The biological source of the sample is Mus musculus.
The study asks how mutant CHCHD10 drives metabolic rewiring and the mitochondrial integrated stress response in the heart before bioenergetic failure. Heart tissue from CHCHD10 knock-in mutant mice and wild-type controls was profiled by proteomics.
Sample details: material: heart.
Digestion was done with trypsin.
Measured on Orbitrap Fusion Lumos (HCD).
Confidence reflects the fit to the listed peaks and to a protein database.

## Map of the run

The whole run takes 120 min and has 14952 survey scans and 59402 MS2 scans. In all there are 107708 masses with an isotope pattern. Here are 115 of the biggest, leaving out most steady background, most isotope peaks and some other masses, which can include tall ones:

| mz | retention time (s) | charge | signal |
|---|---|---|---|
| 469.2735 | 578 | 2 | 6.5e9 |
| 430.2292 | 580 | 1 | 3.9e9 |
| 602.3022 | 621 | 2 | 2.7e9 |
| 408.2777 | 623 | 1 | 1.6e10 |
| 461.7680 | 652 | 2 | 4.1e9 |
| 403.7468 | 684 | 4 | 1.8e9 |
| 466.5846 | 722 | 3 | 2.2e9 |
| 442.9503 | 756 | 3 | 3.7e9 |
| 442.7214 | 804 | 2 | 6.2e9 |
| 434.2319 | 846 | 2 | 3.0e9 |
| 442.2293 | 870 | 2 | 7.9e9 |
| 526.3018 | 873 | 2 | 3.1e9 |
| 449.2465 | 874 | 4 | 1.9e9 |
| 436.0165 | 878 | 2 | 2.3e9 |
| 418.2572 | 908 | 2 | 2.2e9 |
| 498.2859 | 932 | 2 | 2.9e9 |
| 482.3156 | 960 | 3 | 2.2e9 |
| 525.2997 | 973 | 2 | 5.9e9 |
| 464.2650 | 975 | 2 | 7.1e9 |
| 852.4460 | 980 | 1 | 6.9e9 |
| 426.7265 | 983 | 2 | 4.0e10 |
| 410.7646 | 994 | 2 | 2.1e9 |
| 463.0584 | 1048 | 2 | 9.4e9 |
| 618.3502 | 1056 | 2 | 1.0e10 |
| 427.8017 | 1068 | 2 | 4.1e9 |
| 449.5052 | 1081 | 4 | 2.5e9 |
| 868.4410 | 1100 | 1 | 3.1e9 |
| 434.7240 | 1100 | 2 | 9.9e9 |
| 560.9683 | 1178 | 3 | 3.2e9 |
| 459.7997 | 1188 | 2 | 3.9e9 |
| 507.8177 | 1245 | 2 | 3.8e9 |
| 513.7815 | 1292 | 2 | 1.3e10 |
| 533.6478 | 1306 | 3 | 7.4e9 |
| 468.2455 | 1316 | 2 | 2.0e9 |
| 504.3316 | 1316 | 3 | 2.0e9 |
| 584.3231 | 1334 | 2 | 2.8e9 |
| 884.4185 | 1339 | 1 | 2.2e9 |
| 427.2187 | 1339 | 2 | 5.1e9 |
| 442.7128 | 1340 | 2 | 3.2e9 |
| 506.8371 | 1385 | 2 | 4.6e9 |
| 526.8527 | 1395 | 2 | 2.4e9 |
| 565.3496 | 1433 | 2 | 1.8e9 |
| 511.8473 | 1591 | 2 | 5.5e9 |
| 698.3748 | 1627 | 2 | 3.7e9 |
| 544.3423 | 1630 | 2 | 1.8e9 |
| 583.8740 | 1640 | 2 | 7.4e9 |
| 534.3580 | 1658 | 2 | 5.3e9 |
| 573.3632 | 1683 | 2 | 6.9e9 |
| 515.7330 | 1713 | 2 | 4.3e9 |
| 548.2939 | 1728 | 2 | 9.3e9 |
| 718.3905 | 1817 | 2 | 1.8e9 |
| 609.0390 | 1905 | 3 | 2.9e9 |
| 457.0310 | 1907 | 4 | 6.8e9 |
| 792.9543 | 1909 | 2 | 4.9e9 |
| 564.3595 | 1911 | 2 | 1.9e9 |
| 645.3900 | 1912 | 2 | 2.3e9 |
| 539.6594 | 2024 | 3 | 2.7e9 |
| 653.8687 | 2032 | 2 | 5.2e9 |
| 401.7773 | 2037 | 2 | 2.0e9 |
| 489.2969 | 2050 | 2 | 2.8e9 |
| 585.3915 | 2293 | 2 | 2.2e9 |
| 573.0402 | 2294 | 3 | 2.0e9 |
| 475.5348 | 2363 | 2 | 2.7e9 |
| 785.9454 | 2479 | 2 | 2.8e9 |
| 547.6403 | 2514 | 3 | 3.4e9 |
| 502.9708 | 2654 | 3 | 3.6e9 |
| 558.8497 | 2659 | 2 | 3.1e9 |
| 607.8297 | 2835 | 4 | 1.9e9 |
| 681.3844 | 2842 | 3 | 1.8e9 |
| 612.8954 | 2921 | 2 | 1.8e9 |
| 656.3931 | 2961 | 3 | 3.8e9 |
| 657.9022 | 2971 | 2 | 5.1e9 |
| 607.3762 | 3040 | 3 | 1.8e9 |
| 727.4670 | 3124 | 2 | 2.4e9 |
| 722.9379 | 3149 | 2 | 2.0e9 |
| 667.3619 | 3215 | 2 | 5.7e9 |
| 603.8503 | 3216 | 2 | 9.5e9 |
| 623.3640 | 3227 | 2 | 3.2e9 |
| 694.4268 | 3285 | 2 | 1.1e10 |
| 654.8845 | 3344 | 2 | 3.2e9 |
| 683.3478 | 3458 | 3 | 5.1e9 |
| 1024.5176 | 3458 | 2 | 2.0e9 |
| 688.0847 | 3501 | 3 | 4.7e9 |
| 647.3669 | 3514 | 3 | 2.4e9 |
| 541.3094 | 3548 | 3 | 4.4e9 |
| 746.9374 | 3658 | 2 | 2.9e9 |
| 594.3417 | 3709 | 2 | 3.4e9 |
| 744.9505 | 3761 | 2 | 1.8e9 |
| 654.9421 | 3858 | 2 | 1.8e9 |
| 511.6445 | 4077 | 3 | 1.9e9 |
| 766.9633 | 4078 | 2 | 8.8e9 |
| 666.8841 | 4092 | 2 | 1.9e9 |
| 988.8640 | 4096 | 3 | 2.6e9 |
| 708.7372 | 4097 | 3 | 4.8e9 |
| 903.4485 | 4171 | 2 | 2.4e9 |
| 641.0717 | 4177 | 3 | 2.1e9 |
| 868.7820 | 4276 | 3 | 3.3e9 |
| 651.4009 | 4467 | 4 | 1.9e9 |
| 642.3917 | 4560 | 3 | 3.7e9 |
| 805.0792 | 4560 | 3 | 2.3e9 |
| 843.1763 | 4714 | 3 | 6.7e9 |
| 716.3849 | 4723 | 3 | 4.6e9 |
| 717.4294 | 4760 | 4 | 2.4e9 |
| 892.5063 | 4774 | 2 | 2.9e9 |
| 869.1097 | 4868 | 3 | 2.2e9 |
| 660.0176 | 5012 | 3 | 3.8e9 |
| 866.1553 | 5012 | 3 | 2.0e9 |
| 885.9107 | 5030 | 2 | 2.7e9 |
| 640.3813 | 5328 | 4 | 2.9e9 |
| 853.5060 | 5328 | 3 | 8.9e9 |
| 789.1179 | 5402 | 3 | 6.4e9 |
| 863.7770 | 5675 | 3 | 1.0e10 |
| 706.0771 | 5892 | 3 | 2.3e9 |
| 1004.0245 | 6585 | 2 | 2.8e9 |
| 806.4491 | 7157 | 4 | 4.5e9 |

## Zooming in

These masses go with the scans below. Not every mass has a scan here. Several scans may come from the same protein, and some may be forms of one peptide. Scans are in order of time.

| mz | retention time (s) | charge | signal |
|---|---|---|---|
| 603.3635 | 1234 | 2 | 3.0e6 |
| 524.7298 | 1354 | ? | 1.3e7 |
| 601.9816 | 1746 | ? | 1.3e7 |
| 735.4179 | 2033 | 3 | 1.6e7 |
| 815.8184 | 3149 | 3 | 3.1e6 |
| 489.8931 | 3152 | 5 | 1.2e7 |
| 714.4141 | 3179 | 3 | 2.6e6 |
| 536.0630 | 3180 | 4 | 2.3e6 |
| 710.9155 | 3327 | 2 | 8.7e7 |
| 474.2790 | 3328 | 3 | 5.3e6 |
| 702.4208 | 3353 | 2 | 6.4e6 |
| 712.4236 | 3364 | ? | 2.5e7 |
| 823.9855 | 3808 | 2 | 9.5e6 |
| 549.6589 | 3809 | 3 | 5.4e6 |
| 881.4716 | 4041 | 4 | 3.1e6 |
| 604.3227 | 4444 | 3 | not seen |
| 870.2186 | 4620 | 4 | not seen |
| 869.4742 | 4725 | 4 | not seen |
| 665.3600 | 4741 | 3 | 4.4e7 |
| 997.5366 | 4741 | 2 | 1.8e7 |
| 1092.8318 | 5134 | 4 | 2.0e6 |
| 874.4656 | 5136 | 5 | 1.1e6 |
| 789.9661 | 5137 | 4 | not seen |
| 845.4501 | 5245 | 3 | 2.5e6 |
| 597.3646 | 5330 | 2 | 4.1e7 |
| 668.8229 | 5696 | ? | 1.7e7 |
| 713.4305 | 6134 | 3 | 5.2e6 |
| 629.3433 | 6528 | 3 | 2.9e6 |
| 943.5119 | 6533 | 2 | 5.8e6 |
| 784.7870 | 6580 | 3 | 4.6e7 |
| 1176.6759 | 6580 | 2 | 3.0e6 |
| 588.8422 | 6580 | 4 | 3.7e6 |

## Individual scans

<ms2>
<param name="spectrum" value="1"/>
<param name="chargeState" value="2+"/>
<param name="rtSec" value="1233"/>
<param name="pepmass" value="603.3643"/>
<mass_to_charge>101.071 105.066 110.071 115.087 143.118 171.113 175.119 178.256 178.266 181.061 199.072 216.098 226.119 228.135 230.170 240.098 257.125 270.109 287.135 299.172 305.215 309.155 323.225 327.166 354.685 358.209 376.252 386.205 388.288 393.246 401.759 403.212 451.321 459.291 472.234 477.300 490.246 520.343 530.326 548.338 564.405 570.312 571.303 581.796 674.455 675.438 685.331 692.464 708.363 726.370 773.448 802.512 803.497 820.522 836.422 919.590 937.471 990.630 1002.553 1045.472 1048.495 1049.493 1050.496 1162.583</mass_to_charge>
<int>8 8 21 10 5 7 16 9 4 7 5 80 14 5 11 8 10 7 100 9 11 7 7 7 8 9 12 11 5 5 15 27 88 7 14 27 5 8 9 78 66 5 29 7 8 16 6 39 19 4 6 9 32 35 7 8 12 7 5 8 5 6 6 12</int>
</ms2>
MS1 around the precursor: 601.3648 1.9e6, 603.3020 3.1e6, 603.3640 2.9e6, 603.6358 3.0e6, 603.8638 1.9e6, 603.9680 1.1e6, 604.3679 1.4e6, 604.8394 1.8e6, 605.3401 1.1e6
Proposed sequence: SQAVQQLK[+304.2071], 99%
Identified fragments: [(101.071, "Q immonium"), (143.118, "int AV-CO"), (171.113, "int AV"), (199.072, "b2-NH3"), (216.098, "b2"), (228.135, "int VQ"), (257.125, "int QQ"), (270.109, "b3-NH3"), (287.135, "b3"), (299.172, "int QAV"), (305.215, "intact tag"), (358.209, "a4"), (386.205, "b4"), (451.321, "y1"), (564.405, "y2"), (674.455, "y3-H2O"), (675.438, "y3-NH3"), (692.464, "y3"), (802.512, "y4-H2O"), (803.497, "y4-NH3"), (820.522, "y4"), (919.590, "y5"), (990.630, "y6")]

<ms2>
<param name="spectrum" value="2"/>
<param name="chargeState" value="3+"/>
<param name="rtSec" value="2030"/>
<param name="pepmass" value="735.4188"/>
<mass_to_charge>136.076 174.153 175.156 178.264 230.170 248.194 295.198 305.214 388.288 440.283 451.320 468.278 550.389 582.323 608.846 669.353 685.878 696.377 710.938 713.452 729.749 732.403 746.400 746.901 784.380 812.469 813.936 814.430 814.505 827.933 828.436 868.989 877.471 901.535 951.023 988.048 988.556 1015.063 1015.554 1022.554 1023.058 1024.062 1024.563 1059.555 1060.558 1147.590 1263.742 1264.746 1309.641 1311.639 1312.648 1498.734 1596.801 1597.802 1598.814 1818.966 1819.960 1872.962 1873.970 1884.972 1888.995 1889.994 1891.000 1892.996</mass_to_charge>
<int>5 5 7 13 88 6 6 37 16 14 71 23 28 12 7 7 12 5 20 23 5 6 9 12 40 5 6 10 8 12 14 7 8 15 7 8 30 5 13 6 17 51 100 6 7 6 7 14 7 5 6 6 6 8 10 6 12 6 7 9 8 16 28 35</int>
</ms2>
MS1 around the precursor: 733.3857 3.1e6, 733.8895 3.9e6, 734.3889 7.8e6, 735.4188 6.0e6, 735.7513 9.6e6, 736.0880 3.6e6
Proposed sequence: [+304.2071]-YNSDK[+304.2071]SSTYVK[+304.2071], 99%
Identified fragments: [(136.076, "Y immonium"), (305.214, "intact tag"), (440.283, "a1"), (451.320, "y1"), (468.278, "b1"), (550.389, "y2"), (582.323, "b2"), (608.846, "b5 2+"), (669.353, "b3"), (710.938, "y7 2+"), (713.452, "y3"), (729.749, "precursor-NH3 3+"), (746.400, "b8 2+"), (746.901, "b8 2+ isotope"), (784.380, "b4"), (814.505, "y4"), (827.933, "b9 2+"), (828.436, "b9 2+ isotope"), (868.989, "y10 2+"), (877.471, "b10 2+"), (901.535, "y5"), (988.556, "y6")]

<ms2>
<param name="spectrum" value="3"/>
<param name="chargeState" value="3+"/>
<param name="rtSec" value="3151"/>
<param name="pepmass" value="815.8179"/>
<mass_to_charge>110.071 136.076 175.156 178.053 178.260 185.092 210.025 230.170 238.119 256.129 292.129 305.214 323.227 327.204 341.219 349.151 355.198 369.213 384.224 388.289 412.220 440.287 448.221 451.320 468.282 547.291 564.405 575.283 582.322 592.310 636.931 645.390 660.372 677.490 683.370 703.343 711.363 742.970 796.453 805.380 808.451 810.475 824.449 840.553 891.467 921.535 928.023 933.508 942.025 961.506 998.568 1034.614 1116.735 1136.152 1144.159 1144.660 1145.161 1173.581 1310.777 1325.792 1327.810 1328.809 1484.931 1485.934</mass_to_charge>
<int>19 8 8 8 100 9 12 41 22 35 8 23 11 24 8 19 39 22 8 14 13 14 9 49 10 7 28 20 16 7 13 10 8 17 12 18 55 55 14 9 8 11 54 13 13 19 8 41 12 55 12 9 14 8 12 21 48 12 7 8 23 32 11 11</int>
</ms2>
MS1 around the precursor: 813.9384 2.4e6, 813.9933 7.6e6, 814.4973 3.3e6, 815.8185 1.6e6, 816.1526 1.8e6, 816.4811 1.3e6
Proposed sequence: [+304.2071]-NYELHPDK[+304.2071]YILK[+304.2071], 99%
Identified fragments: [(110.071, "H immonium"), (136.076, "Y immonium"), (305.214, "intact tag"), (451.320, "y1"), (564.405, "y2"), (582.322, "b2"), (636.931, "y5 2+"), (645.390, "int PDK[+304.2071]"), (677.490, "y3"), (683.370, "a3"), (711.363, "b3"), (742.970, "y7 2+"), (796.453, "a4"), (808.451, "int PDK[+304.2071]Y"), (824.449, "b4"), (840.553, "y4"), (921.535, "int PDK[+304.2071]YI"), (933.508, "a5"), (961.506, "b5"), (1034.614, "int PDK[+304.2071]YIL"), (1173.581, "b7"), (1484.931, "y7"), (1485.934, "y7 isotope")]

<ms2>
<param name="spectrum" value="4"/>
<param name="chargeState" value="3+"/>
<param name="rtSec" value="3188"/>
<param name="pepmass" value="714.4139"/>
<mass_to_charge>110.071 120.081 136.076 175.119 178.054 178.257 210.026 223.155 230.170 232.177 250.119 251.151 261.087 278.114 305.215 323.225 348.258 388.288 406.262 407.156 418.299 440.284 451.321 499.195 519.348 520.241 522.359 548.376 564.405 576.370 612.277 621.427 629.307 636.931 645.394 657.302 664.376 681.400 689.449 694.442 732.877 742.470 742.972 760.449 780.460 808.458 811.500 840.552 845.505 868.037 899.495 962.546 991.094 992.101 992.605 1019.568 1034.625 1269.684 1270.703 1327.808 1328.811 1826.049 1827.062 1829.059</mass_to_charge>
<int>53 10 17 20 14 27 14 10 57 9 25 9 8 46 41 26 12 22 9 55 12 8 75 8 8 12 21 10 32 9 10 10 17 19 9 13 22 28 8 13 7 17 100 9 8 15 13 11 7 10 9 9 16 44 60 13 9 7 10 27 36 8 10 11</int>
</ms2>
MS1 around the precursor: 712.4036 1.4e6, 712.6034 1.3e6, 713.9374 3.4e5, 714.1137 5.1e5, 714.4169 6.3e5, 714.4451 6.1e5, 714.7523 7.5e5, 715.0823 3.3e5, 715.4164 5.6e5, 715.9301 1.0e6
Compared with scan 3, this peptide measures about 304.21 Da lighter. The peaks in common include scan 3's y1, y2, y4, y5 2+ and y7 2+. Shifted by that mass: scan 3's b2 to 278.114, b3 to 407.156, b4 to 520.241, b5 to 657.302.
Proposed sequence: NYELHPDK[+304.2071]YILK[+304.2071], 99%
Identified fragments: [(110.071, "H immonium"), (136.076, "Y immonium"), (250.119, "a2"), (261.087, "b2-NH3"), (278.114, "b2"), (305.215, "intact tag"), (407.156, "b3"), (451.321, "y1"), (520.241, "b4"), (564.405, "y2"), (629.307, "a5"), (636.931, "y5 2+"), (645.394, "int PDK[+304.2071]"), (657.302, "b5"), (694.442, "y6 2+"), (732.877, "b9 2+"), (742.972, "y7 2+"), (808.458, "int PDK[+304.2071]Y"), (811.500, "y8 2+"), (840.552, "y4"), (868.037, "y9 2+"), (1034.625, "int PDK[+304.2071]YIL")]

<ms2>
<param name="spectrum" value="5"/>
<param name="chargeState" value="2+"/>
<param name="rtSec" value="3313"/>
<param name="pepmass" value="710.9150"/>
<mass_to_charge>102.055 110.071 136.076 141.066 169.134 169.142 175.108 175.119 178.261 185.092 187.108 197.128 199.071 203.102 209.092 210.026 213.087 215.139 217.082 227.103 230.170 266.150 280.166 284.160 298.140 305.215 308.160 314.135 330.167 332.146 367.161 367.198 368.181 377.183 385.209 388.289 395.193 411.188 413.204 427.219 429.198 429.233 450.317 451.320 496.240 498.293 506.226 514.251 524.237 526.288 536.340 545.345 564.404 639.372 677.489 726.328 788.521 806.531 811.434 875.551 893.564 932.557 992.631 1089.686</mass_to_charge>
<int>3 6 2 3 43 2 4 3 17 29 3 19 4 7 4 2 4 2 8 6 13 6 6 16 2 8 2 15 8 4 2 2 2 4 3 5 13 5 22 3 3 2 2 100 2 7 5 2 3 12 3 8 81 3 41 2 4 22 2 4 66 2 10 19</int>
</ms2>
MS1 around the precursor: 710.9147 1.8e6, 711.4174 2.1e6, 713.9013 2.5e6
Proposed sequence: TTEPVSELLK[+304.2071], 99%
Identified fragments: [(102.055, "E immonium"), (169.134, "int PV-CO"), (175.108, "a2"), (185.092, "b2-H2O"), (187.108, "int VS"), (197.128, "int PV"), (199.071, "int SE-H2O"), (203.102, "b2"), (209.092, "int EP-H2O"), (217.082, "int SE"), (227.103, "int EP"), (266.150, "int PVS-H2O"), (284.160, "int PVS"), (305.215, "intact tag"), (314.135, "b3-H2O"), (330.167, "int SEL"), (332.146, "b3"), (411.188, "b4-H2O"), (413.204, "int EPVS"), (427.219, "int TEPV"), (429.198, "b4"), (429.233, "int VSEL"), (451.320, "y1"), (526.288, "int PVSEL"), (536.340, "y7-H2O 2+"), (545.345, "y7 2+"), (564.404, "y2"), (639.372, "int PVSELL"), (677.489, "y3"), (726.328, "b7-H2O"), (788.521, "y4-H2O"), (806.531, "y4"), (875.551, "y5-H2O"), (893.564, "y5"), (992.631, "y6"), (1089.686, "y7")]

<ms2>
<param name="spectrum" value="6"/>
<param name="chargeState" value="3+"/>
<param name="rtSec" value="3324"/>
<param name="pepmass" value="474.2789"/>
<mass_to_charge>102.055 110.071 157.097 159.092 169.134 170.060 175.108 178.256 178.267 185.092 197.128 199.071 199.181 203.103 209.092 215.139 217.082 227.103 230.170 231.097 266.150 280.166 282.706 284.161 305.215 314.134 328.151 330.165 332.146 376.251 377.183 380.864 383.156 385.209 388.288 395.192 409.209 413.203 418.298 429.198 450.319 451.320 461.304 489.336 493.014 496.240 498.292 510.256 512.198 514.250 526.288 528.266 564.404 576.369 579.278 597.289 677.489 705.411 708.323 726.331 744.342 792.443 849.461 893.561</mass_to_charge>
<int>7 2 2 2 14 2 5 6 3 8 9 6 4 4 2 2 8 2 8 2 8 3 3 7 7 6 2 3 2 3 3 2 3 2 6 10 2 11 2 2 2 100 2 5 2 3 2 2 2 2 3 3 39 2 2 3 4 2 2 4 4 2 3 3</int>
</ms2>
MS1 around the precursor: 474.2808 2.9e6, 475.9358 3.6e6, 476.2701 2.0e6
The same neutral mass as scan 5, in a different charge state and at about the same time. Shared peaks include that scan's b2, b3, b4, y1, y2, y3 and y5.
Proposed sequence: TTEPVSELLK[+304.2071], 99%
Identified fragments: [(102.055, "E immonium"), (169.134, "int PV-CO"), (175.108, "a2"), (185.092, "b2-H2O"), (197.128, "int PV"), (199.071, "int SE-H2O"), (203.103, "b2"), (209.092, "int EP-H2O"), (217.082, "int SE"), (227.103, "int EP"), (231.097, "int TE"), (266.150, "int PVS-H2O"), (282.706, "y2 2+"), (284.161, "int PVS"), (305.215, "intact tag"), (314.134, "b3-H2O"), (328.151, "int TEP"), (330.165, "int SEL"), (332.146, "b3"), (413.203, "int EPVS"), (429.198, "b4"), (451.320, "y1"), (510.256, "b5-H2O"), (526.288, "int PVSEL"), (528.266, "b5"), (564.404, "y2"), (597.289, "b6-H2O"), (677.489, "y3"), (726.331, "b7-H2O"), (744.342, "b7"), (893.561, "y5")]

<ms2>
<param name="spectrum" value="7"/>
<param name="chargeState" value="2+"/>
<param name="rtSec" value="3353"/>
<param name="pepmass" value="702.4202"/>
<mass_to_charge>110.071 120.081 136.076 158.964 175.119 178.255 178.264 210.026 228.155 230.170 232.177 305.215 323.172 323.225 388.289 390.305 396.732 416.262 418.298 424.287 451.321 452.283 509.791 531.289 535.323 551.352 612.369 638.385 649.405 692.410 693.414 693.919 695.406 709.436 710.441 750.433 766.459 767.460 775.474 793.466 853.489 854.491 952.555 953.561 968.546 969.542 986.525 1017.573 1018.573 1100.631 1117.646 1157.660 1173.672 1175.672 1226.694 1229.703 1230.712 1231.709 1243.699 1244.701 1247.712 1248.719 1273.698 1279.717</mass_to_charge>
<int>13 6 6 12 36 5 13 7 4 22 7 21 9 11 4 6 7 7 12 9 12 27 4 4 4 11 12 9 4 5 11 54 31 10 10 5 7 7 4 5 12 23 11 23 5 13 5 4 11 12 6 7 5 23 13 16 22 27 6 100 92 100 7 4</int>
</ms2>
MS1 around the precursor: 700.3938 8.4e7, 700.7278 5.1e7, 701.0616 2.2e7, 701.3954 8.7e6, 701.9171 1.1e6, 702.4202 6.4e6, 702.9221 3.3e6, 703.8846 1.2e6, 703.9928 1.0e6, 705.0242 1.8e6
Proposed sequence: [+304.2071]-FVSGPPQVIR, 99%
Identified fragments: [(120.081, "F immonium"), (175.119, "y1"), (305.215, "intact tag"), (323.172, "int PPQ"), (424.287, "a1"), (452.283, "b1"), (535.323, "int PPQVI"), (551.352, "b2"), (638.385, "b3"), (692.410, "y6-NH3"), (693.414, "precursor-H2O 2+"), (695.406, "b4"), (709.436, "y6"), (766.459, "y7"), (853.489, "y8"), (952.555, "y9"), (1017.573, "b7")]

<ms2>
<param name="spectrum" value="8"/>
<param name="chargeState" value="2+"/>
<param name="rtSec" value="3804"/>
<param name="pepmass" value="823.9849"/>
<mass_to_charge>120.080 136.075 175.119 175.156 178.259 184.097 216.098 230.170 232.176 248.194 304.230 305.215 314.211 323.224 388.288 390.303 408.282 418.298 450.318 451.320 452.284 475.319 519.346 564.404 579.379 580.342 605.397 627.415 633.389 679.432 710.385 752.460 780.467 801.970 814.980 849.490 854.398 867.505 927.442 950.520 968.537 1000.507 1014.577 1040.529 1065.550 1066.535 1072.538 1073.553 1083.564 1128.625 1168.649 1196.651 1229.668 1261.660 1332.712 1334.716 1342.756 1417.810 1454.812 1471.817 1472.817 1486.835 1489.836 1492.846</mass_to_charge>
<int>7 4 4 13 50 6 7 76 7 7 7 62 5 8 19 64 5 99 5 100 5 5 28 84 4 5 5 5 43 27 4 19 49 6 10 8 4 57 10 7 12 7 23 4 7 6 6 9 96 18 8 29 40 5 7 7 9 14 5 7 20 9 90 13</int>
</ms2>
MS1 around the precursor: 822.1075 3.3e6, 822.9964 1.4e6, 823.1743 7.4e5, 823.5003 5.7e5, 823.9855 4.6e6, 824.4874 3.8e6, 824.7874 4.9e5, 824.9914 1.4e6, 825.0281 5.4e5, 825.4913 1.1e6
Proposed sequence: [+304.2071]-ITNFSTDIK[+304.2071], 99%
Identified fragments: [(120.080, "F immonium"), (216.098, "int TN"), (305.215, "intact tag"), (390.303, "a1"), (418.298, "b1"), (451.320, "y1"), (519.346, "b2"), (564.404, "y2"), (605.397, "a3"), (633.389, "b3"), (679.432, "y3"), (814.980, "precursor-H2O 2+"), (950.520, "b6-H2O"), (968.537, "b6"), (1014.577, "y6"), (1065.550, "b7-H2O"), (1066.535, "b7-NH3"), (1083.564, "b7"), (1128.625, "y7"), (1168.649, "a8"), (1196.651, "b8"), (1229.668, "y8")]

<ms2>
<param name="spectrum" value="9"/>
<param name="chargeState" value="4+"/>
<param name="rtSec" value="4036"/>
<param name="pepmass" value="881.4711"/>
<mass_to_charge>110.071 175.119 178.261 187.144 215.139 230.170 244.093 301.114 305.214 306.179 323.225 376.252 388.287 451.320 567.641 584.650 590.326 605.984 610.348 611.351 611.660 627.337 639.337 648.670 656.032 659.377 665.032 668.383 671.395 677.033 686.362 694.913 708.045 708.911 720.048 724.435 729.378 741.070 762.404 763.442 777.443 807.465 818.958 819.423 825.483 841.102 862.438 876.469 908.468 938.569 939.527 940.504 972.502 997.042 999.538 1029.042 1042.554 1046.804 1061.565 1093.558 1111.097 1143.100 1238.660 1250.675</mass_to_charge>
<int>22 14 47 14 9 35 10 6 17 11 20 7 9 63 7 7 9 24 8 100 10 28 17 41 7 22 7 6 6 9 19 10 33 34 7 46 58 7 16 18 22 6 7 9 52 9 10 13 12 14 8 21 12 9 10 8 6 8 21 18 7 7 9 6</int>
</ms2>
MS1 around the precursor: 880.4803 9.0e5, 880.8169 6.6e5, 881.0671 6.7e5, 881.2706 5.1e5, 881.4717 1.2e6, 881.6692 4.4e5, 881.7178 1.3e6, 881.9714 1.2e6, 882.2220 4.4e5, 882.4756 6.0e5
Proposed sequence: [+304.2071]-K[+304.2071]AYW[+31.9898]QVHM[+15.9949]DQLEVGNELTLC[+57.0215]K[+304.2071], 85%
Identified fragments: [(110.071, "H immonium"), (187.144, "int LT-CO"), (215.139, "int LT"), (244.093, "int DQ"), (301.114, "int GNE"), (305.214, "intact tag"), (306.179, "y2 2+"), (451.320, "y1"), (567.641, "b8 3+"), (605.984, "b9 3+"), (611.351, "y2"), (648.670, "b10 3+"), (659.377, "b5 2+"), (686.362, "b11 3+"), (708.911, "b6 2+"), (724.435, "y3"), (729.378, "b12 3+"), (762.404, "b13 3+"), (777.443, "b7 2+"), (807.465, "y4-H2O"), (819.423, "b15 3+"), (825.483, "y4"), (862.438, "b16 3+"), (908.468, "b9 2+"), (938.569, "y5"), (972.502, "b10 2+"), (1029.042, "b11 2+"), (1093.558, "b12 2+"), (1143.100, "b13 2+")]

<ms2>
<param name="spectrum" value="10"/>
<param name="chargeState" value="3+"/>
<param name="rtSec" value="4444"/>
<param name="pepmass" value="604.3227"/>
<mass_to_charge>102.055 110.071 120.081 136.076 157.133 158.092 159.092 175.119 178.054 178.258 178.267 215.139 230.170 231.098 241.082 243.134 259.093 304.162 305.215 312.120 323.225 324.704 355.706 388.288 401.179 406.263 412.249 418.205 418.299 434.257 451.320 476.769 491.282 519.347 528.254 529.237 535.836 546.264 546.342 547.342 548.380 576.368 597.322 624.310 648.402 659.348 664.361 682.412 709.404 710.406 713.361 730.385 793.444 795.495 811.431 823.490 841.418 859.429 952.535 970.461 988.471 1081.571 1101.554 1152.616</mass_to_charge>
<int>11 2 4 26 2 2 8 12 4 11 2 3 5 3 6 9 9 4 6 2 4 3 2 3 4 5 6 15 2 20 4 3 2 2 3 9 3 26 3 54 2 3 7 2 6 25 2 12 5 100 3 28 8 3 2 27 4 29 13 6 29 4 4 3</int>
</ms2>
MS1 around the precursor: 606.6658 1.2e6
Proposed sequence: [+304.2071]-ELYIEEALQNER, 99%
Identified fragments: [(102.055, "E immonium"), (136.076, "Y immonium"), (158.092, "y1-NH3"), (175.119, "y1"), (215.139, "int IE-CO"), (231.098, "int EE-CO"), (241.082, "int EE-H2O"), (243.134, "int IE"), (259.093, "int EE"), (304.162, "y2"), (305.215, "intact tag"), (401.179, "y3-NH3"), (406.263, "a1"), (418.205, "y3"), (434.257, "b1"), (519.347, "a2"), (528.254, "y4-H2O"), (529.237, "y4-NH3"), (546.264, "y4"), (547.342, "b2"), (659.348, "y5"), (682.412, "a3"), (710.406, "b3"), (713.361, "y6-NH3"), (730.385, "y6"), (795.495, "a4"), (823.490, "b4"), (841.418, "y7-H2O"), (859.429, "y7"), (952.535, "b5"), (970.461, "y8-H2O"), (988.471, "y8"), (1081.571, "b6"), (1101.554, "y9"), (1152.616, "b7")]

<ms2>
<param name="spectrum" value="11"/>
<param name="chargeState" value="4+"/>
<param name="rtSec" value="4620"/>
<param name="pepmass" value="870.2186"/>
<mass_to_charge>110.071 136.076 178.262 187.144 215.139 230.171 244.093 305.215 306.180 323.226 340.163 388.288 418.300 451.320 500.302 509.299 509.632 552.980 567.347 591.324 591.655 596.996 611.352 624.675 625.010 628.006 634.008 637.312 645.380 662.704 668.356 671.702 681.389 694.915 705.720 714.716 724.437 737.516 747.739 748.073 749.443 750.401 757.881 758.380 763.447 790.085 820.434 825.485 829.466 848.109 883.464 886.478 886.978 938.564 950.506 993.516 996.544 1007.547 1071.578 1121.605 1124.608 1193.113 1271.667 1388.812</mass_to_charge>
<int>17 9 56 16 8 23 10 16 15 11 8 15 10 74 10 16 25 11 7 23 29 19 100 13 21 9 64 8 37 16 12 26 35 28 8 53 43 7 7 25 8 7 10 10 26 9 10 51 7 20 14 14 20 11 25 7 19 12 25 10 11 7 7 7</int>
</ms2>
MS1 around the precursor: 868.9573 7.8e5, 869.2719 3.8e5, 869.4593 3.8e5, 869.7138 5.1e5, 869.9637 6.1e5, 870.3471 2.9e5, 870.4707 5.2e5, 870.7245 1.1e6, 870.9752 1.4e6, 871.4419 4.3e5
Proposed sequence: [+304.2071]-K[+304.2071]AYWQVHMDQLEVGN[+0.9840]ELTLC[+57.0215]K[+304.2071] selected as M+2, 40%; alternatively [+304.2071]-K[+304.2071]AYWQ[+0.9840]VHMDQLEVGNELTLC[+57.0215]K[+304.2071] selected as M+2, 15%; alternatively [+304.2071]-K[+304.2071]AYWQVHMDQ[+0.9840]LEVGNELTLC[+57.0215]K[+304.2071] selected as M+2, 10%; alternatively [+304.2071]-K[+304.2071]AYWQVHMDQLEVGNELTLC[+57.0215]K[+304.2071] selected as M+3, 5%
Deamidation and a 13C precursor both add about 1 Da.
Identified fragments for the first candidate: [(110.071, "H immonium"), (136.076, "Y immonium"), (305.215, "intact tag"), (306.180, "y2 2+"), (451.320, "y1"), (611.352, "y2"), (724.437, "y3"), (737.516, "b1"), (825.485, "y4"), (938.564, "y5"), (996.544, "b11-NH3 2+")]

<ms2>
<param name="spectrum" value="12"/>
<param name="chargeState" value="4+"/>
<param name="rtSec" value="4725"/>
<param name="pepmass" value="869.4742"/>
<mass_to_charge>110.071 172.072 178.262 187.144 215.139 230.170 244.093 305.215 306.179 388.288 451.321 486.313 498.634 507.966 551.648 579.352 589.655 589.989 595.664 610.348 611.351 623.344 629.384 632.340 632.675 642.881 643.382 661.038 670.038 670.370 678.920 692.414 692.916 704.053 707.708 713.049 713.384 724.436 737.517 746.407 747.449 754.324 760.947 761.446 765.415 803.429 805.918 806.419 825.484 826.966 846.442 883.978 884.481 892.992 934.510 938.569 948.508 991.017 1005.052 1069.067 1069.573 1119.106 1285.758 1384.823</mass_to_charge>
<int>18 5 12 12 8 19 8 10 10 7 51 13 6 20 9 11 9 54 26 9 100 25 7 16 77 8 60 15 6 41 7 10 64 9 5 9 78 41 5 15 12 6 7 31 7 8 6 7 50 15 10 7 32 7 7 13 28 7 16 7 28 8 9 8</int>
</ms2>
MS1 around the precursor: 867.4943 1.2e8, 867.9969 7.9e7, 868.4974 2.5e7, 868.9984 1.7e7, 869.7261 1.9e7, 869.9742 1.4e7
Relative to scan 9, this peptide measures about 47.99 Da lighter. Shared peaks include scan 9's y1, y2, y2 2+, y3, y4 and y5. Moved by the same mass, divided by the ion's charge: that scan's b8 3+ to 551.648, b9 2+ to 884.481, b9 3+ to 589.989, b10 2+ to 948.508, b10 3+ to 632.675.
Proposed sequence: [+304.2071]-K[+304.2071]AYWQVHMDQLEVGNELTLC[+57.0215]K[+304.2071], 99%
Identified fragments: [(110.071, "H immonium"), (172.072, "int GN"), (187.144, "int LT-CO"), (215.139, "int LT"), (244.093, "int DQ"), (305.215, "intact tag"), (306.179, "y2 2+"), (451.321, "y1"), (486.313, "b3 2+"), (507.966, "b7 3+"), (551.648, "b8 3+"), (579.352, "b4 2+"), (589.989, "b9 3+"), (611.351, "y2"), (632.675, "b10 3+"), (643.382, "b5 2+"), (670.370, "b11 3+"), (692.916, "b6 2+"), (713.384, "b12 3+"), (724.436, "y3"), (737.517, "b1"), (746.407, "b13 3+"), (761.446, "b7 2+"), (765.415, "b14 3+"), (803.429, "b15 3+"), (825.484, "y4"), (826.966, "b8 2+"), (846.442, "b16 3+"), (884.481, "b9 2+"), (938.569, "y5"), (948.508, "b10 2+"), (1005.052, "b11 2+"), (1069.573, "b12 2+"), (1119.106, "b13 2+"), (1285.758, "b5"), (1384.823, "b6")]

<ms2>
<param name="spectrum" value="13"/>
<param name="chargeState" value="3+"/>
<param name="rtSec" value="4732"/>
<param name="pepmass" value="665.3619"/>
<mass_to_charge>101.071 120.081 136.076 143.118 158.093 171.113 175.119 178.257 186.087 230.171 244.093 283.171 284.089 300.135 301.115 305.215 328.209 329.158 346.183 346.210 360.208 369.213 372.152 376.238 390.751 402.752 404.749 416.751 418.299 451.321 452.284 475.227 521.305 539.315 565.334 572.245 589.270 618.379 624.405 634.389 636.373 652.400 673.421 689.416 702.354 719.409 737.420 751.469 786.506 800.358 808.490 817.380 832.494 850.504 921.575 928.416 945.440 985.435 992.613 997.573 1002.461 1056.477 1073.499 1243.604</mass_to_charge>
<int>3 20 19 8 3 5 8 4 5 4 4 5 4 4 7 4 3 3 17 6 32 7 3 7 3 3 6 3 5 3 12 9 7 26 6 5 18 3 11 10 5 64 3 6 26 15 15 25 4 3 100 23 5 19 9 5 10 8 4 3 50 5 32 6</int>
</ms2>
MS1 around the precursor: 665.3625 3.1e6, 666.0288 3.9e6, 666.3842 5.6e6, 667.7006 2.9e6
Proposed sequence: [+304.2071]-FSLVGIAGQDLNEGNR, 99%
Identified fragments: [(101.071, "Q immonium"), (120.081, "F immonium"), (143.118, "int GI-CO"), (158.093, "y1-NH3"), (171.113, "int GI"), (175.119, "y1"), (186.087, "int GQ"), (244.093, "int QD"), (301.115, "int GQD"), (305.215, "intact tag"), (329.158, "y3-NH3"), (346.183, "y3"), (372.152, "int AGQD"), (452.284, "b1"), (475.227, "y4"), (521.305, "b2-H2O"), (539.315, "b2"), (572.245, "y5-NH3"), (589.270, "y5"), (624.405, "a3"), (634.389, "b3-H2O"), (652.400, "b3"), (702.354, "y6"), (751.469, "b4"), (800.358, "y7-NH3"), (808.490, "b5"), (817.380, "y7"), (921.575, "b6"), (928.416, "y8-NH3"), (945.440, "y8"), (985.435, "y9-NH3"), (992.613, "b7"), (1002.461, "y9"), (1056.477, "y10-NH3"), (1073.499, "y10"), (1243.604, "y12")]

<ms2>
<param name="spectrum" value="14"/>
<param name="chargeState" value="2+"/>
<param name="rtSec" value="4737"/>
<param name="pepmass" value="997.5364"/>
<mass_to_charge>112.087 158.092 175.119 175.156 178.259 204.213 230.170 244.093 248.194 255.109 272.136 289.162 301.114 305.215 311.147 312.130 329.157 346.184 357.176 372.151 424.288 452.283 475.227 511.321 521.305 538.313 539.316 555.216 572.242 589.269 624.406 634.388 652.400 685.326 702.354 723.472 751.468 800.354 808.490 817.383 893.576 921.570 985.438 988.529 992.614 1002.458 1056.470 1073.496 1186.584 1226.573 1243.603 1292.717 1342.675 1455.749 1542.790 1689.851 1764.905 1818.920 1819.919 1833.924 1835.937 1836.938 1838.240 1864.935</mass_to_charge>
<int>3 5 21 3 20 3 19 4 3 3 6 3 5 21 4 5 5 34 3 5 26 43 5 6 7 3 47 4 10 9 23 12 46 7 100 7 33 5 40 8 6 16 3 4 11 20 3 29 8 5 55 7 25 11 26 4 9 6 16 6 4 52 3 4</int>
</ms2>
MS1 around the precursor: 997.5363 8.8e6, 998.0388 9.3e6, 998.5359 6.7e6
Same neutral mass as scan 13, in a different charge state and at about the same time. Shared peaks include that scan's y3, y4, y5, y6, y7, y9, y10 and y12.
Proposed sequence: [+304.2071]-FSLVGIAGQDLNEGNR, 99%
Identified fragments: [(112.087, "R-NH3 immonium"), (158.092, "y1-NH3"), (175.119, "y1"), (244.093, "int QD"), (272.136, "y2-NH3"), (289.162, "y2"), (301.114, "int GQD"), (305.215, "intact tag"), (329.157, "y3-NH3"), (346.184, "y3"), (357.176, "int QDL"), (372.151, "int AGQD"), (424.288, "a1"), (452.283, "b1"), (475.227, "y4"), (511.321, "a2"), (521.305, "b2-H2O"), (539.316, "b2"), (572.242, "y5-NH3"), (589.269, "y5"), (624.406, "a3"), (634.388, "b3-H2O"), (652.400, "b3"), (685.326, "y6-NH3"), (702.354, "y6"), (723.472, "a4"), (751.468, "b4"), (800.354, "y7-NH3"), (808.490, "b5"), (817.383, "y7"), (893.576, "a6"), (921.570, "b6"), (985.438, "y9-NH3"), (988.529, "precursor-H2O 2+"), (992.614, "b7"), (1002.458, "y9"), (1056.470, "y10-NH3"), (1073.496, "y10"), (1186.584, "y11"), (1226.573, "y12-NH3"), (1243.603, "y12"), (1292.717, "b10"), (1342.675, "y13"), (1455.749, "y14"), (1542.790, "y15")]

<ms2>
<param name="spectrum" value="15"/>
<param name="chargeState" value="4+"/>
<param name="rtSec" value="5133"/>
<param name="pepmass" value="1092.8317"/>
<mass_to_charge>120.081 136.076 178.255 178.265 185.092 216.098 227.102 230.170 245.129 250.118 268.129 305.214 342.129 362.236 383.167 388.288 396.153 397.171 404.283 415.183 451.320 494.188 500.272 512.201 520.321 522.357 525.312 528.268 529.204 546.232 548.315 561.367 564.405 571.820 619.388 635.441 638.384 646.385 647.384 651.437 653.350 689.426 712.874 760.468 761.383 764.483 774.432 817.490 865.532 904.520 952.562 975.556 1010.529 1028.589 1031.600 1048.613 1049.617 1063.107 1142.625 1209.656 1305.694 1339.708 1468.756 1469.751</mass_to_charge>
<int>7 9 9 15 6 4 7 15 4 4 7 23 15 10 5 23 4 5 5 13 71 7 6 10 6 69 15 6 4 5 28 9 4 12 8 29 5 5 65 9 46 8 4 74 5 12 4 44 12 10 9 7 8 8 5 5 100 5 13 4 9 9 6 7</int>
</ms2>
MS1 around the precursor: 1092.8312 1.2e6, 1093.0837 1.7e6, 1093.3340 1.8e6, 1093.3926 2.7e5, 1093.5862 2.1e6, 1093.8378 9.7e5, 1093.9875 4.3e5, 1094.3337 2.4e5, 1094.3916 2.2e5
Proposed sequence: [+304.2071]-GWVLGPNNYYSFASQQQK[+304.2071]PEDSTIPSTELAK[+304.2071], 99%
Identified fragments: [(120.081, "F immonium"), (136.076, "Y immonium"), (185.092, "int PS"), (216.098, "int SQ"), (227.102, "int PE"), (305.214, "intact tag"), (342.129, "int PED"), (362.236, "b1"), (383.167, "int GPNN"), (415.183, "int PSTE"), (451.320, "y1"), (520.321, "a2"), (522.357, "y2"), (525.312, "y7 2+"), (528.268, "int PSTEL"), (548.315, "b2"), (561.367, "int QK[+304.2071]"), (619.388, "a3"), (635.441, "y3"), (647.384, "b3"), (689.426, "int QQK[+304.2071]"), (760.468, "b4"), (764.483, "y4"), (774.432, "int K[+304.2071]PED"), (817.490, "b5"), (865.532, "y5"), (952.562, "y6"), (1028.589, "b7"), (1031.600, "y7-H2O"), (1049.617, "y7"), (1142.625, "b8"), (1305.694, "b9"), (1468.756, "b10"), (1469.751, "b10 isotope")]

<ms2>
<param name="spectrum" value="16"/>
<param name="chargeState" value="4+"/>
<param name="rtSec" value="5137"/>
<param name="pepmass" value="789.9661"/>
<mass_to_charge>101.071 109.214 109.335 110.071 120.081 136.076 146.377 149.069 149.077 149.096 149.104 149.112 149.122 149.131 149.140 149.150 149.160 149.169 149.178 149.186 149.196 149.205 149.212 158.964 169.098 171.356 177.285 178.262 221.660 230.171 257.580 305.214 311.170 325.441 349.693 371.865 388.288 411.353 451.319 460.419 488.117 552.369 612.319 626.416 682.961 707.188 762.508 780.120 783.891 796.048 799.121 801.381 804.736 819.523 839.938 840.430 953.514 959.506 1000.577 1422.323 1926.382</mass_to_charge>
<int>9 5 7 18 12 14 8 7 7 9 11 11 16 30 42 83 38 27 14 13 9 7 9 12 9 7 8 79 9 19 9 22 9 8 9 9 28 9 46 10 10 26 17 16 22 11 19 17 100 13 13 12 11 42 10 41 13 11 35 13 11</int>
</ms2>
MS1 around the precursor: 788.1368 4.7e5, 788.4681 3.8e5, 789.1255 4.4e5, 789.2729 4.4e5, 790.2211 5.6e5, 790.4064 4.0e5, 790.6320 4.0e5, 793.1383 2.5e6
Proposed sequence: [+304.2071]-RTMTEVGGSVEDLILK[+304.2071]GPITK[+304.2071], 90%
Identified fragments: [(305.214, "intact tag"), (451.319, "y1"), (552.369, "y2"), (612.319, "b9 2+"), (626.416, "y6 2+"), (682.961, "y7 2+"), (762.508, "y4"), (780.120, "b16 3+"), (783.891, "b12 2+"), (796.048, "y9 2+"), (799.121, "b17 3+"), (819.523, "y5"), (840.430, "b13 2+"), (953.514, "b15 2+")]

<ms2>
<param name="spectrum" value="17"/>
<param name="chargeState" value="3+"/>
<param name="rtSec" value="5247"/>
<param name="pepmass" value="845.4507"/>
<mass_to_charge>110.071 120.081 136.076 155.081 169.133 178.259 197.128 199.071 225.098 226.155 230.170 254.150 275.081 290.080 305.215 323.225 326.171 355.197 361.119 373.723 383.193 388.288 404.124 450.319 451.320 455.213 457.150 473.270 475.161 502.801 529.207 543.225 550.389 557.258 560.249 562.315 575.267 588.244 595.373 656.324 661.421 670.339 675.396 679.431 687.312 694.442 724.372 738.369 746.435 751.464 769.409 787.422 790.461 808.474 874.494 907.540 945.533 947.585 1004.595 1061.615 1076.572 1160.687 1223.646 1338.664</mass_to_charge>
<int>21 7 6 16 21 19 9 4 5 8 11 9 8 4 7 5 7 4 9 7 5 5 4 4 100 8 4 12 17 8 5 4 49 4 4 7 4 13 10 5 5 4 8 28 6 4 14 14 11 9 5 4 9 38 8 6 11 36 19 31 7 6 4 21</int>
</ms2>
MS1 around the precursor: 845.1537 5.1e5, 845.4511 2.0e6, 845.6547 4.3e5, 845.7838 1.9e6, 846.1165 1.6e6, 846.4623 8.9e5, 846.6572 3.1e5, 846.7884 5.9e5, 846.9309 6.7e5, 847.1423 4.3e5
Proposed sequence: GGC[+57.0215]EAIVDTGTSLLVGPVEEVK[+304.2071], 99%
Identified fragments: [(155.081, "int GP"), (169.133, "int PV-CO"), (197.128, "int PV"), (254.150, "int VGP"), (275.081, "b3"), (290.080, "int C[+57.0215]E"), (305.215, "intact tag"), (326.171, "int PVE"), (361.119, "int C[+57.0215]EA"), (383.193, "int GPVE"), (404.124, "b4"), (451.320, "y1"), (455.213, "int PVEE"), (457.150, "b5-H2O"), (475.161, "b5"), (502.801, "y6 2+"), (550.389, "y2"), (560.249, "a6"), (588.244, "b6"), (661.421, "y3-H2O"), (679.431, "y3"), (687.312, "b7"), (790.461, "y4-H2O"), (808.474, "y4"), (907.540, "y5"), (1004.595, "y6"), (1061.615, "y7"), (1160.687, "y8")]

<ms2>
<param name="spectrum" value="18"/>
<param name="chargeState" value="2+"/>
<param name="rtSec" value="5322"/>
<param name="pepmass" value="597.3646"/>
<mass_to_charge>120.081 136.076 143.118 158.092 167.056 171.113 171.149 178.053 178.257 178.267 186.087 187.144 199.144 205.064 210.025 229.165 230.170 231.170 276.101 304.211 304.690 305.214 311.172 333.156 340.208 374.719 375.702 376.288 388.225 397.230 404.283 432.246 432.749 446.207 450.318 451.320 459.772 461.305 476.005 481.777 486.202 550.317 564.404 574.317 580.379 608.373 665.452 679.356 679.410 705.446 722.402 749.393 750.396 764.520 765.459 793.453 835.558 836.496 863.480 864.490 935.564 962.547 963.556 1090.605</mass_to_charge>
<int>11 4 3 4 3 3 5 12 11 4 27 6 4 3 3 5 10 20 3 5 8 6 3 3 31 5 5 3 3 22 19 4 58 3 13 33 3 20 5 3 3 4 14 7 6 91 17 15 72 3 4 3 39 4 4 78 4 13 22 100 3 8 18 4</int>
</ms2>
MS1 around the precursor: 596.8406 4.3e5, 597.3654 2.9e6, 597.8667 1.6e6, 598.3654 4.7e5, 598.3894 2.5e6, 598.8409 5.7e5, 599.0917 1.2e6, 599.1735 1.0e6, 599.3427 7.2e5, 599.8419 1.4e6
Proposed sequence: [+304.2071]-VGFANAVVL, 99%
Identified fragments: [(120.081, "F immonium"), (143.118, "int AV-CO"), (158.092, "int AN-CO"), (171.113, "int AV"), (171.149, "int VV-CO"), (186.087, "int AN"), (199.144, "int VV"), (231.170, "y2"), (305.214, "intact tag"), (333.156, "int FAN"), (376.288, "a1"), (404.283, "b1"), (461.305, "b2"), (580.379, "a3"), (608.373, "b3"), (679.410, "b4"), (765.459, "a5"), (793.453, "b5"), (836.496, "a6"), (864.490, "b6"), (935.564, "a7"), (963.556, "b7")]

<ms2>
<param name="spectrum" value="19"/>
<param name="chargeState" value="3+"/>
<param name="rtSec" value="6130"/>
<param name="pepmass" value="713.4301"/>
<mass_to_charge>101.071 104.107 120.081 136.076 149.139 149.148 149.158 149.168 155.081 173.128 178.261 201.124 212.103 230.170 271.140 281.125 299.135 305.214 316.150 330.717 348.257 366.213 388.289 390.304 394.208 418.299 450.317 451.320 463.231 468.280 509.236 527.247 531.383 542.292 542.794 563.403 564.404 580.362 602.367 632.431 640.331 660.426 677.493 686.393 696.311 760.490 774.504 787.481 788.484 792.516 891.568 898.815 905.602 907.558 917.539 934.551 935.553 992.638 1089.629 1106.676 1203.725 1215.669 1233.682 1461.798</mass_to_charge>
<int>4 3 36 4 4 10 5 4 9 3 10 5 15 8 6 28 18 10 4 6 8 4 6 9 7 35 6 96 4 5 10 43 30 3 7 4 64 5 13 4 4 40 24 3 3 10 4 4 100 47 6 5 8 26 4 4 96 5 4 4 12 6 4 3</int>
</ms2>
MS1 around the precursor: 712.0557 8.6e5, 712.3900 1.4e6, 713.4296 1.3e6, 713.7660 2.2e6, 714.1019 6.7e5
Proposed sequence: [+304.2071]-ILEQFPGGSIDLLK[+304.2071], 99%
Identified fragments: [(101.071, "Q immonium"), (120.081, "F immonium"), (155.081, "int PG"), (173.128, "int SI-CO"), (201.124, "int SI"), (212.103, "int PGG"), (299.135, "int PGGS"), (305.214, "intact tag"), (316.150, "int SID"), (390.304, "a1"), (418.299, "b1"), (451.320, "y1"), (527.247, "int PGGSID"), (531.383, "b2"), (564.404, "y2"), (602.367, "y9 2+"), (632.431, "a3"), (660.426, "b3"), (677.493, "y3"), (760.490, "a4"), (774.504, "y4-H2O"), (788.484, "b4"), (792.516, "y4"), (905.602, "y5"), (907.558, "a5"), (917.539, "b5-H2O"), (935.553, "b5"), (992.638, "y6"), (1089.629, "b7"), (1106.676, "y8"), (1203.725, "y9"), (1215.669, "b9-H2O"), (1233.682, "b9"), (1461.798, "b11")]

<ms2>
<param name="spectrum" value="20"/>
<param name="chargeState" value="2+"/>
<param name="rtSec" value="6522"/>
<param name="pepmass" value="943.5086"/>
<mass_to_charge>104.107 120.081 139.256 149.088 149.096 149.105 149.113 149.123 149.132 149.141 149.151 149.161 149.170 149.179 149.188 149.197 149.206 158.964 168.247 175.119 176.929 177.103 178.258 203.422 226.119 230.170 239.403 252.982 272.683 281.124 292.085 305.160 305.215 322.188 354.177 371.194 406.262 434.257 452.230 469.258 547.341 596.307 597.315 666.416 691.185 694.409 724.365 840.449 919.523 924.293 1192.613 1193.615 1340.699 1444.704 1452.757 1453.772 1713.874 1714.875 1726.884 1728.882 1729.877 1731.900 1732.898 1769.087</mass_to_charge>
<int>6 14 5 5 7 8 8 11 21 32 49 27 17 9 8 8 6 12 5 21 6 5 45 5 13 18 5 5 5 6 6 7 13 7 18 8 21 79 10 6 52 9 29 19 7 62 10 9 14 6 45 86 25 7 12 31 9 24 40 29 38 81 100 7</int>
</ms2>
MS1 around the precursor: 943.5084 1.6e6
Proposed sequence: [+304.2071]-ELFPQQLEQFFR, 99%
Identified fragments: [(120.081, "F immonium"), (175.119, "y1"), (305.160, "y2-NH3"), (305.215, "intact tag"), (322.188, "y2"), (354.177, "int PQQ"), (371.194, "int QLE"), (406.262, "a1"), (434.257, "b1"), (452.230, "y3-NH3"), (469.258, "y3"), (547.341, "b2"), (596.307, "int PQQLE"), (597.315, "y4"), (666.416, "a3"), (694.409, "b3"), (724.365, "int PQQLEQ"), (919.523, "b5"), (1192.613, "y9"), (1452.757, "y11")]

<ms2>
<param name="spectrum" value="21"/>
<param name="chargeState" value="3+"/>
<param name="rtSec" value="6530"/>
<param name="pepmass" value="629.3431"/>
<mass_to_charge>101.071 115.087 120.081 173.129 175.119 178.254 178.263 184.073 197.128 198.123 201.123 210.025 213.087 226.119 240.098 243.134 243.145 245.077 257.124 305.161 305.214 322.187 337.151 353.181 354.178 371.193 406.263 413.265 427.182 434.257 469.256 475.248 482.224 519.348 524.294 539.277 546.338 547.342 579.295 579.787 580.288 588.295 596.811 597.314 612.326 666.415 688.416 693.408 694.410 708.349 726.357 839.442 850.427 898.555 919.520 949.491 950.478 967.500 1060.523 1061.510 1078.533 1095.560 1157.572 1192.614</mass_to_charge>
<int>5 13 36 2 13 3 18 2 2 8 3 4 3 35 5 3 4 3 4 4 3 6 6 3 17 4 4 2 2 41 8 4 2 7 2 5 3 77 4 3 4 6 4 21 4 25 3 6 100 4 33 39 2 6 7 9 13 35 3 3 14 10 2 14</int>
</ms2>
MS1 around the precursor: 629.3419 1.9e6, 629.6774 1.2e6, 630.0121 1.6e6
The same neutral mass as scan 20, in a different charge state and at about the same time. The peaks in common include scan 20's b2, b3, b5, y1, y2, y3, y4 and y9.
Proposed sequence: [+304.2071]-ELFPQQLEQFFR, 99%
Identified fragments: [(101.071, "Q immonium"), (120.081, "F immonium"), (175.119, "y1"), (198.123, "int PQ-CO"), (226.119, "int PQ"), (243.134, "int LE"), (257.124, "int QQ"), (305.161, "y2-NH3"), (305.214, "intact tag"), (322.187, "y2"), (353.181, "int QLE-H2O"), (354.178, "int PQQ"), (371.193, "int QLE"), (406.263, "a1"), (434.257, "b1"), (469.256, "y3"), (475.248, "y7-H2O 2+"), (519.348, "a2"), (539.277, "y8-H2O 2+"), (547.342, "b2"), (580.288, "y4-NH3"), (588.295, "y9-NH3 2+"), (596.811, "y9 2+"), (597.314, "y4"), (666.415, "a3"), (694.410, "b3"), (708.349, "y5-H2O"), (726.357, "y5"), (839.442, "y6"), (919.520, "b5"), (949.491, "y7-H2O"), (950.478, "y7-NH3"), (967.500, "y7"), (1078.533, "y8-NH3"), (1095.560, "y8"), (1192.614, "y9")]

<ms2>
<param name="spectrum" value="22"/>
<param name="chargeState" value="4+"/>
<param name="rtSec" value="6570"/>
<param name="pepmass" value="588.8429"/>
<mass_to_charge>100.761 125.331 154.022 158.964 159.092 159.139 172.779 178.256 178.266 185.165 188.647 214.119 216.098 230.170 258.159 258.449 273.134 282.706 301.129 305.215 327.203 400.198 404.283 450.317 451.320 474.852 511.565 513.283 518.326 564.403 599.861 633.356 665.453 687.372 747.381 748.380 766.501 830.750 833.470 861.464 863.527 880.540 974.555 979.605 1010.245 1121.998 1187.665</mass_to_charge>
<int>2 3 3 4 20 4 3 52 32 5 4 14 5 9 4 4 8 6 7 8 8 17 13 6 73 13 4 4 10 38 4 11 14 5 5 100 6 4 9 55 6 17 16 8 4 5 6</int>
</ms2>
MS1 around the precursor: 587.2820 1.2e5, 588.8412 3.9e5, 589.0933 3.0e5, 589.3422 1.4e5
Proposed sequence: [+304.2071]-VNDDIIVNWVNTTLK[+304.2071], 99%
Identified fragments: [(159.092, "W immonium"), (214.119, "int VN"), (216.098, "int NT"), (273.134, "int NW-CO"), (282.706, "y2 2+"), (301.129, "int NW"), (305.215, "intact tag"), (327.203, "int IVN"), (400.198, "int VNW"), (404.283, "b1"), (451.320, "y1"), (513.283, "int IVNW"), (518.326, "b2"), (564.403, "y2"), (633.356, "b3"), (665.453, "y3"), (748.380, "b4"), (766.501, "y4"), (833.470, "a5"), (861.464, "b5"), (880.540, "y5"), (974.555, "b6"), (979.605, "y6"), (1187.665, "b8")]

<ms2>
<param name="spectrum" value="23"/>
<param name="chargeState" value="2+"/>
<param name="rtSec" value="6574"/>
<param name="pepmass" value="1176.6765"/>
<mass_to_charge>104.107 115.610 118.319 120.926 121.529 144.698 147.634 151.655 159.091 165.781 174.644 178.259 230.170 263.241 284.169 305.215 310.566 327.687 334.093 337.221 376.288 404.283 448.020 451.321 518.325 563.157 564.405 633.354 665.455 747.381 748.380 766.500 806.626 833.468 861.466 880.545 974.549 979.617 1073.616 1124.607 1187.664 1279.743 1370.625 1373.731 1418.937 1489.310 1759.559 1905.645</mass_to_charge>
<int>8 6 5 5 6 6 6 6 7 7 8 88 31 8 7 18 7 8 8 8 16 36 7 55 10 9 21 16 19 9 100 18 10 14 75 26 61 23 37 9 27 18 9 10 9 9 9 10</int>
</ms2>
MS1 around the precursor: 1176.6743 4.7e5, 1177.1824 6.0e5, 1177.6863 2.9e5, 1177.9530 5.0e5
The same neutral mass as scan 22, in a different charge state and at about the same time. Recurring here: scan 22's b6, b8, y1, y2, y3, y4, y5 and y6.
Proposed sequence: [+304.2071]-VNDDIIVNWVNTTLK[+304.2071], 99%
Identified fragments: [(159.091, "W immonium"), (305.215, "intact tag"), (376.288, "a1"), (404.283, "b1"), (451.321, "y1"), (518.325, "b2"), (564.405, "y2"), (633.354, "b3"), (665.455, "y3"), (748.380, "b4"), (766.500, "y4"), (833.468, "a5"), (861.466, "b5"), (880.545, "y5"), (974.549, "b6"), (979.617, "y6"), (1073.616, "b7"), (1187.664, "b8"), (1279.743, "y8"), (1373.731, "b9")]

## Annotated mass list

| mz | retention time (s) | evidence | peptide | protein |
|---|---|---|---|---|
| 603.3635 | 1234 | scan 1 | SQAVQQLK[+304.2071] | Kars1 |
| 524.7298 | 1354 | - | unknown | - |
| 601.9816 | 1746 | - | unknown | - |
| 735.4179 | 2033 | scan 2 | [+304.2071]-YNSDK[+304.2071]SSTYVK[+304.2071] | Ctsd |
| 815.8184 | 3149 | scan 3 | [+304.2071]-NYELHPDK[+304.2071]YILK[+304.2071] | Ctsd |
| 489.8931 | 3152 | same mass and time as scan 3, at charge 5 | [+304.2071]-NYELHPDK[+304.2071]YILK[+304.2071] | Ctsd |
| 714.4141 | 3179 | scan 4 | NYELHPDK[+304.2071]YILK[+304.2071] | Ctsd |
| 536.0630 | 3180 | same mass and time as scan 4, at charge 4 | NYELHPDK[+304.2071]YILK[+304.2071] | Ctsd |
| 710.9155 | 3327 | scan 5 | TTEPVSELLK[+304.2071] | Ctsd |
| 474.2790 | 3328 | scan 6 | TTEPVSELLK[+304.2071] | Ctsd |
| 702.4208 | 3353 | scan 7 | [+304.2071]-FVSGPPQVIR | Echdc1 |
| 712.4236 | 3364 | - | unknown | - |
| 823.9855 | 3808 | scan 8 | [+304.2071]-ITNFSTDIK[+304.2071] | Lcp1 |
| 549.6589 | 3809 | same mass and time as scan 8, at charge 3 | [+304.2071]-ITNFSTDIK[+304.2071] | Lcp1 |
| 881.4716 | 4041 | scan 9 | [+304.2071]-K[+304.2071]AYW[+31.9898]QVHM[+15.9949]DQLEVGNELTLC[+57.0215]K[+304.2071] | Ctsd |
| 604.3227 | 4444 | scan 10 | [+304.2071]-ELYIEEALQNER | Echdc1 |
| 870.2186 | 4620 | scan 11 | [+304.2071]-K[+304.2071]AYWQVHMDQLEVGN[+0.9840]ELTLC[+57.0215]K[+304.2071] selected as M+2 (only a guess) | Ctsd, if the peptide is right |
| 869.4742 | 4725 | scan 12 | [+304.2071]-K[+304.2071]AYWQVHMDQLEVGNELTLC[+57.0215]K[+304.2071] | Ctsd |
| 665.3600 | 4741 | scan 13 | [+304.2071]-FSLVGIAGQDLNEGNR | Lcp1 |
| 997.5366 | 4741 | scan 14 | [+304.2071]-FSLVGIAGQDLNEGNR | Lcp1 |
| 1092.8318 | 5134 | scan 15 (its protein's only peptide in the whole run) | [+304.2071]-GWVLGPNNYYSFASQQQK[+304.2071]PEDSTIPSTELAK[+304.2071] | Psmd8 (rests on one peptide) |
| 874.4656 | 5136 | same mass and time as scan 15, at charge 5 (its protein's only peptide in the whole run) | [+304.2071]-GWVLGPNNYYSFASQQQK[+304.2071]PEDSTIPSTELAK[+304.2071] | Psmd8 (rests on one peptide) |
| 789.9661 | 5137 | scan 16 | [+304.2071]-RTMTEVGGSVEDLILK[+304.2071]GPITK[+304.2071] | Ctsd |
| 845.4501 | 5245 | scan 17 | GGC[+57.0215]EAIVDTGTSLLVGPVEEVK[+304.2071] | Ctsd |
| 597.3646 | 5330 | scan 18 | [+304.2071]-VGFANAVVL | Ctsd |
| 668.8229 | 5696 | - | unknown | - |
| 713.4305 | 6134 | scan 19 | [+304.2071]-ILEQFPGGSIDLLK[+304.2071] | Echdc1 |
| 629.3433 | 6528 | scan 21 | [+304.2071]-ELFPQQLEQFFR | Ca14 |
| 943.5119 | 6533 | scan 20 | [+304.2071]-ELFPQQLEQFFR | Ca14 |
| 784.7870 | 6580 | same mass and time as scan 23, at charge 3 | [+304.2071]-VNDDIIVNWVNTTLK[+304.2071] | Lcp1 |
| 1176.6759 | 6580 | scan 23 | [+304.2071]-VNDDIIVNWVNTTLK[+304.2071] | Lcp1 |
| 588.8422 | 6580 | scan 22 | [+304.2071]-VNDDIIVNWVNTTLK[+304.2071] | Lcp1 |

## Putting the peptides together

- Scans 2, 3, 4, 5, 6, 9, 12, 16, 17 and 18: 7 peptides of Cathepsin D (Ctsd, P18242). These scans cover residues 34-54, 63-72, 123-133, 265-307, 344-355 and 402-410 of its 410 residues. Scan 11 may belong here too.
- Scans 7, 10 and 19: 3 peptides of Ethylmalonyl-CoA decarboxylase (Echdc1, Q9D9V3). These scans cover residues 61-74, 267-276 and 287-298 of its 322 residues.
- Scans 8, 13, 14, 22 and 23: 3 peptides of Plastin-2 (Lcp1, Q61233). These scans cover residues 286-294, 473-488 and 516-530 of its 627 residues.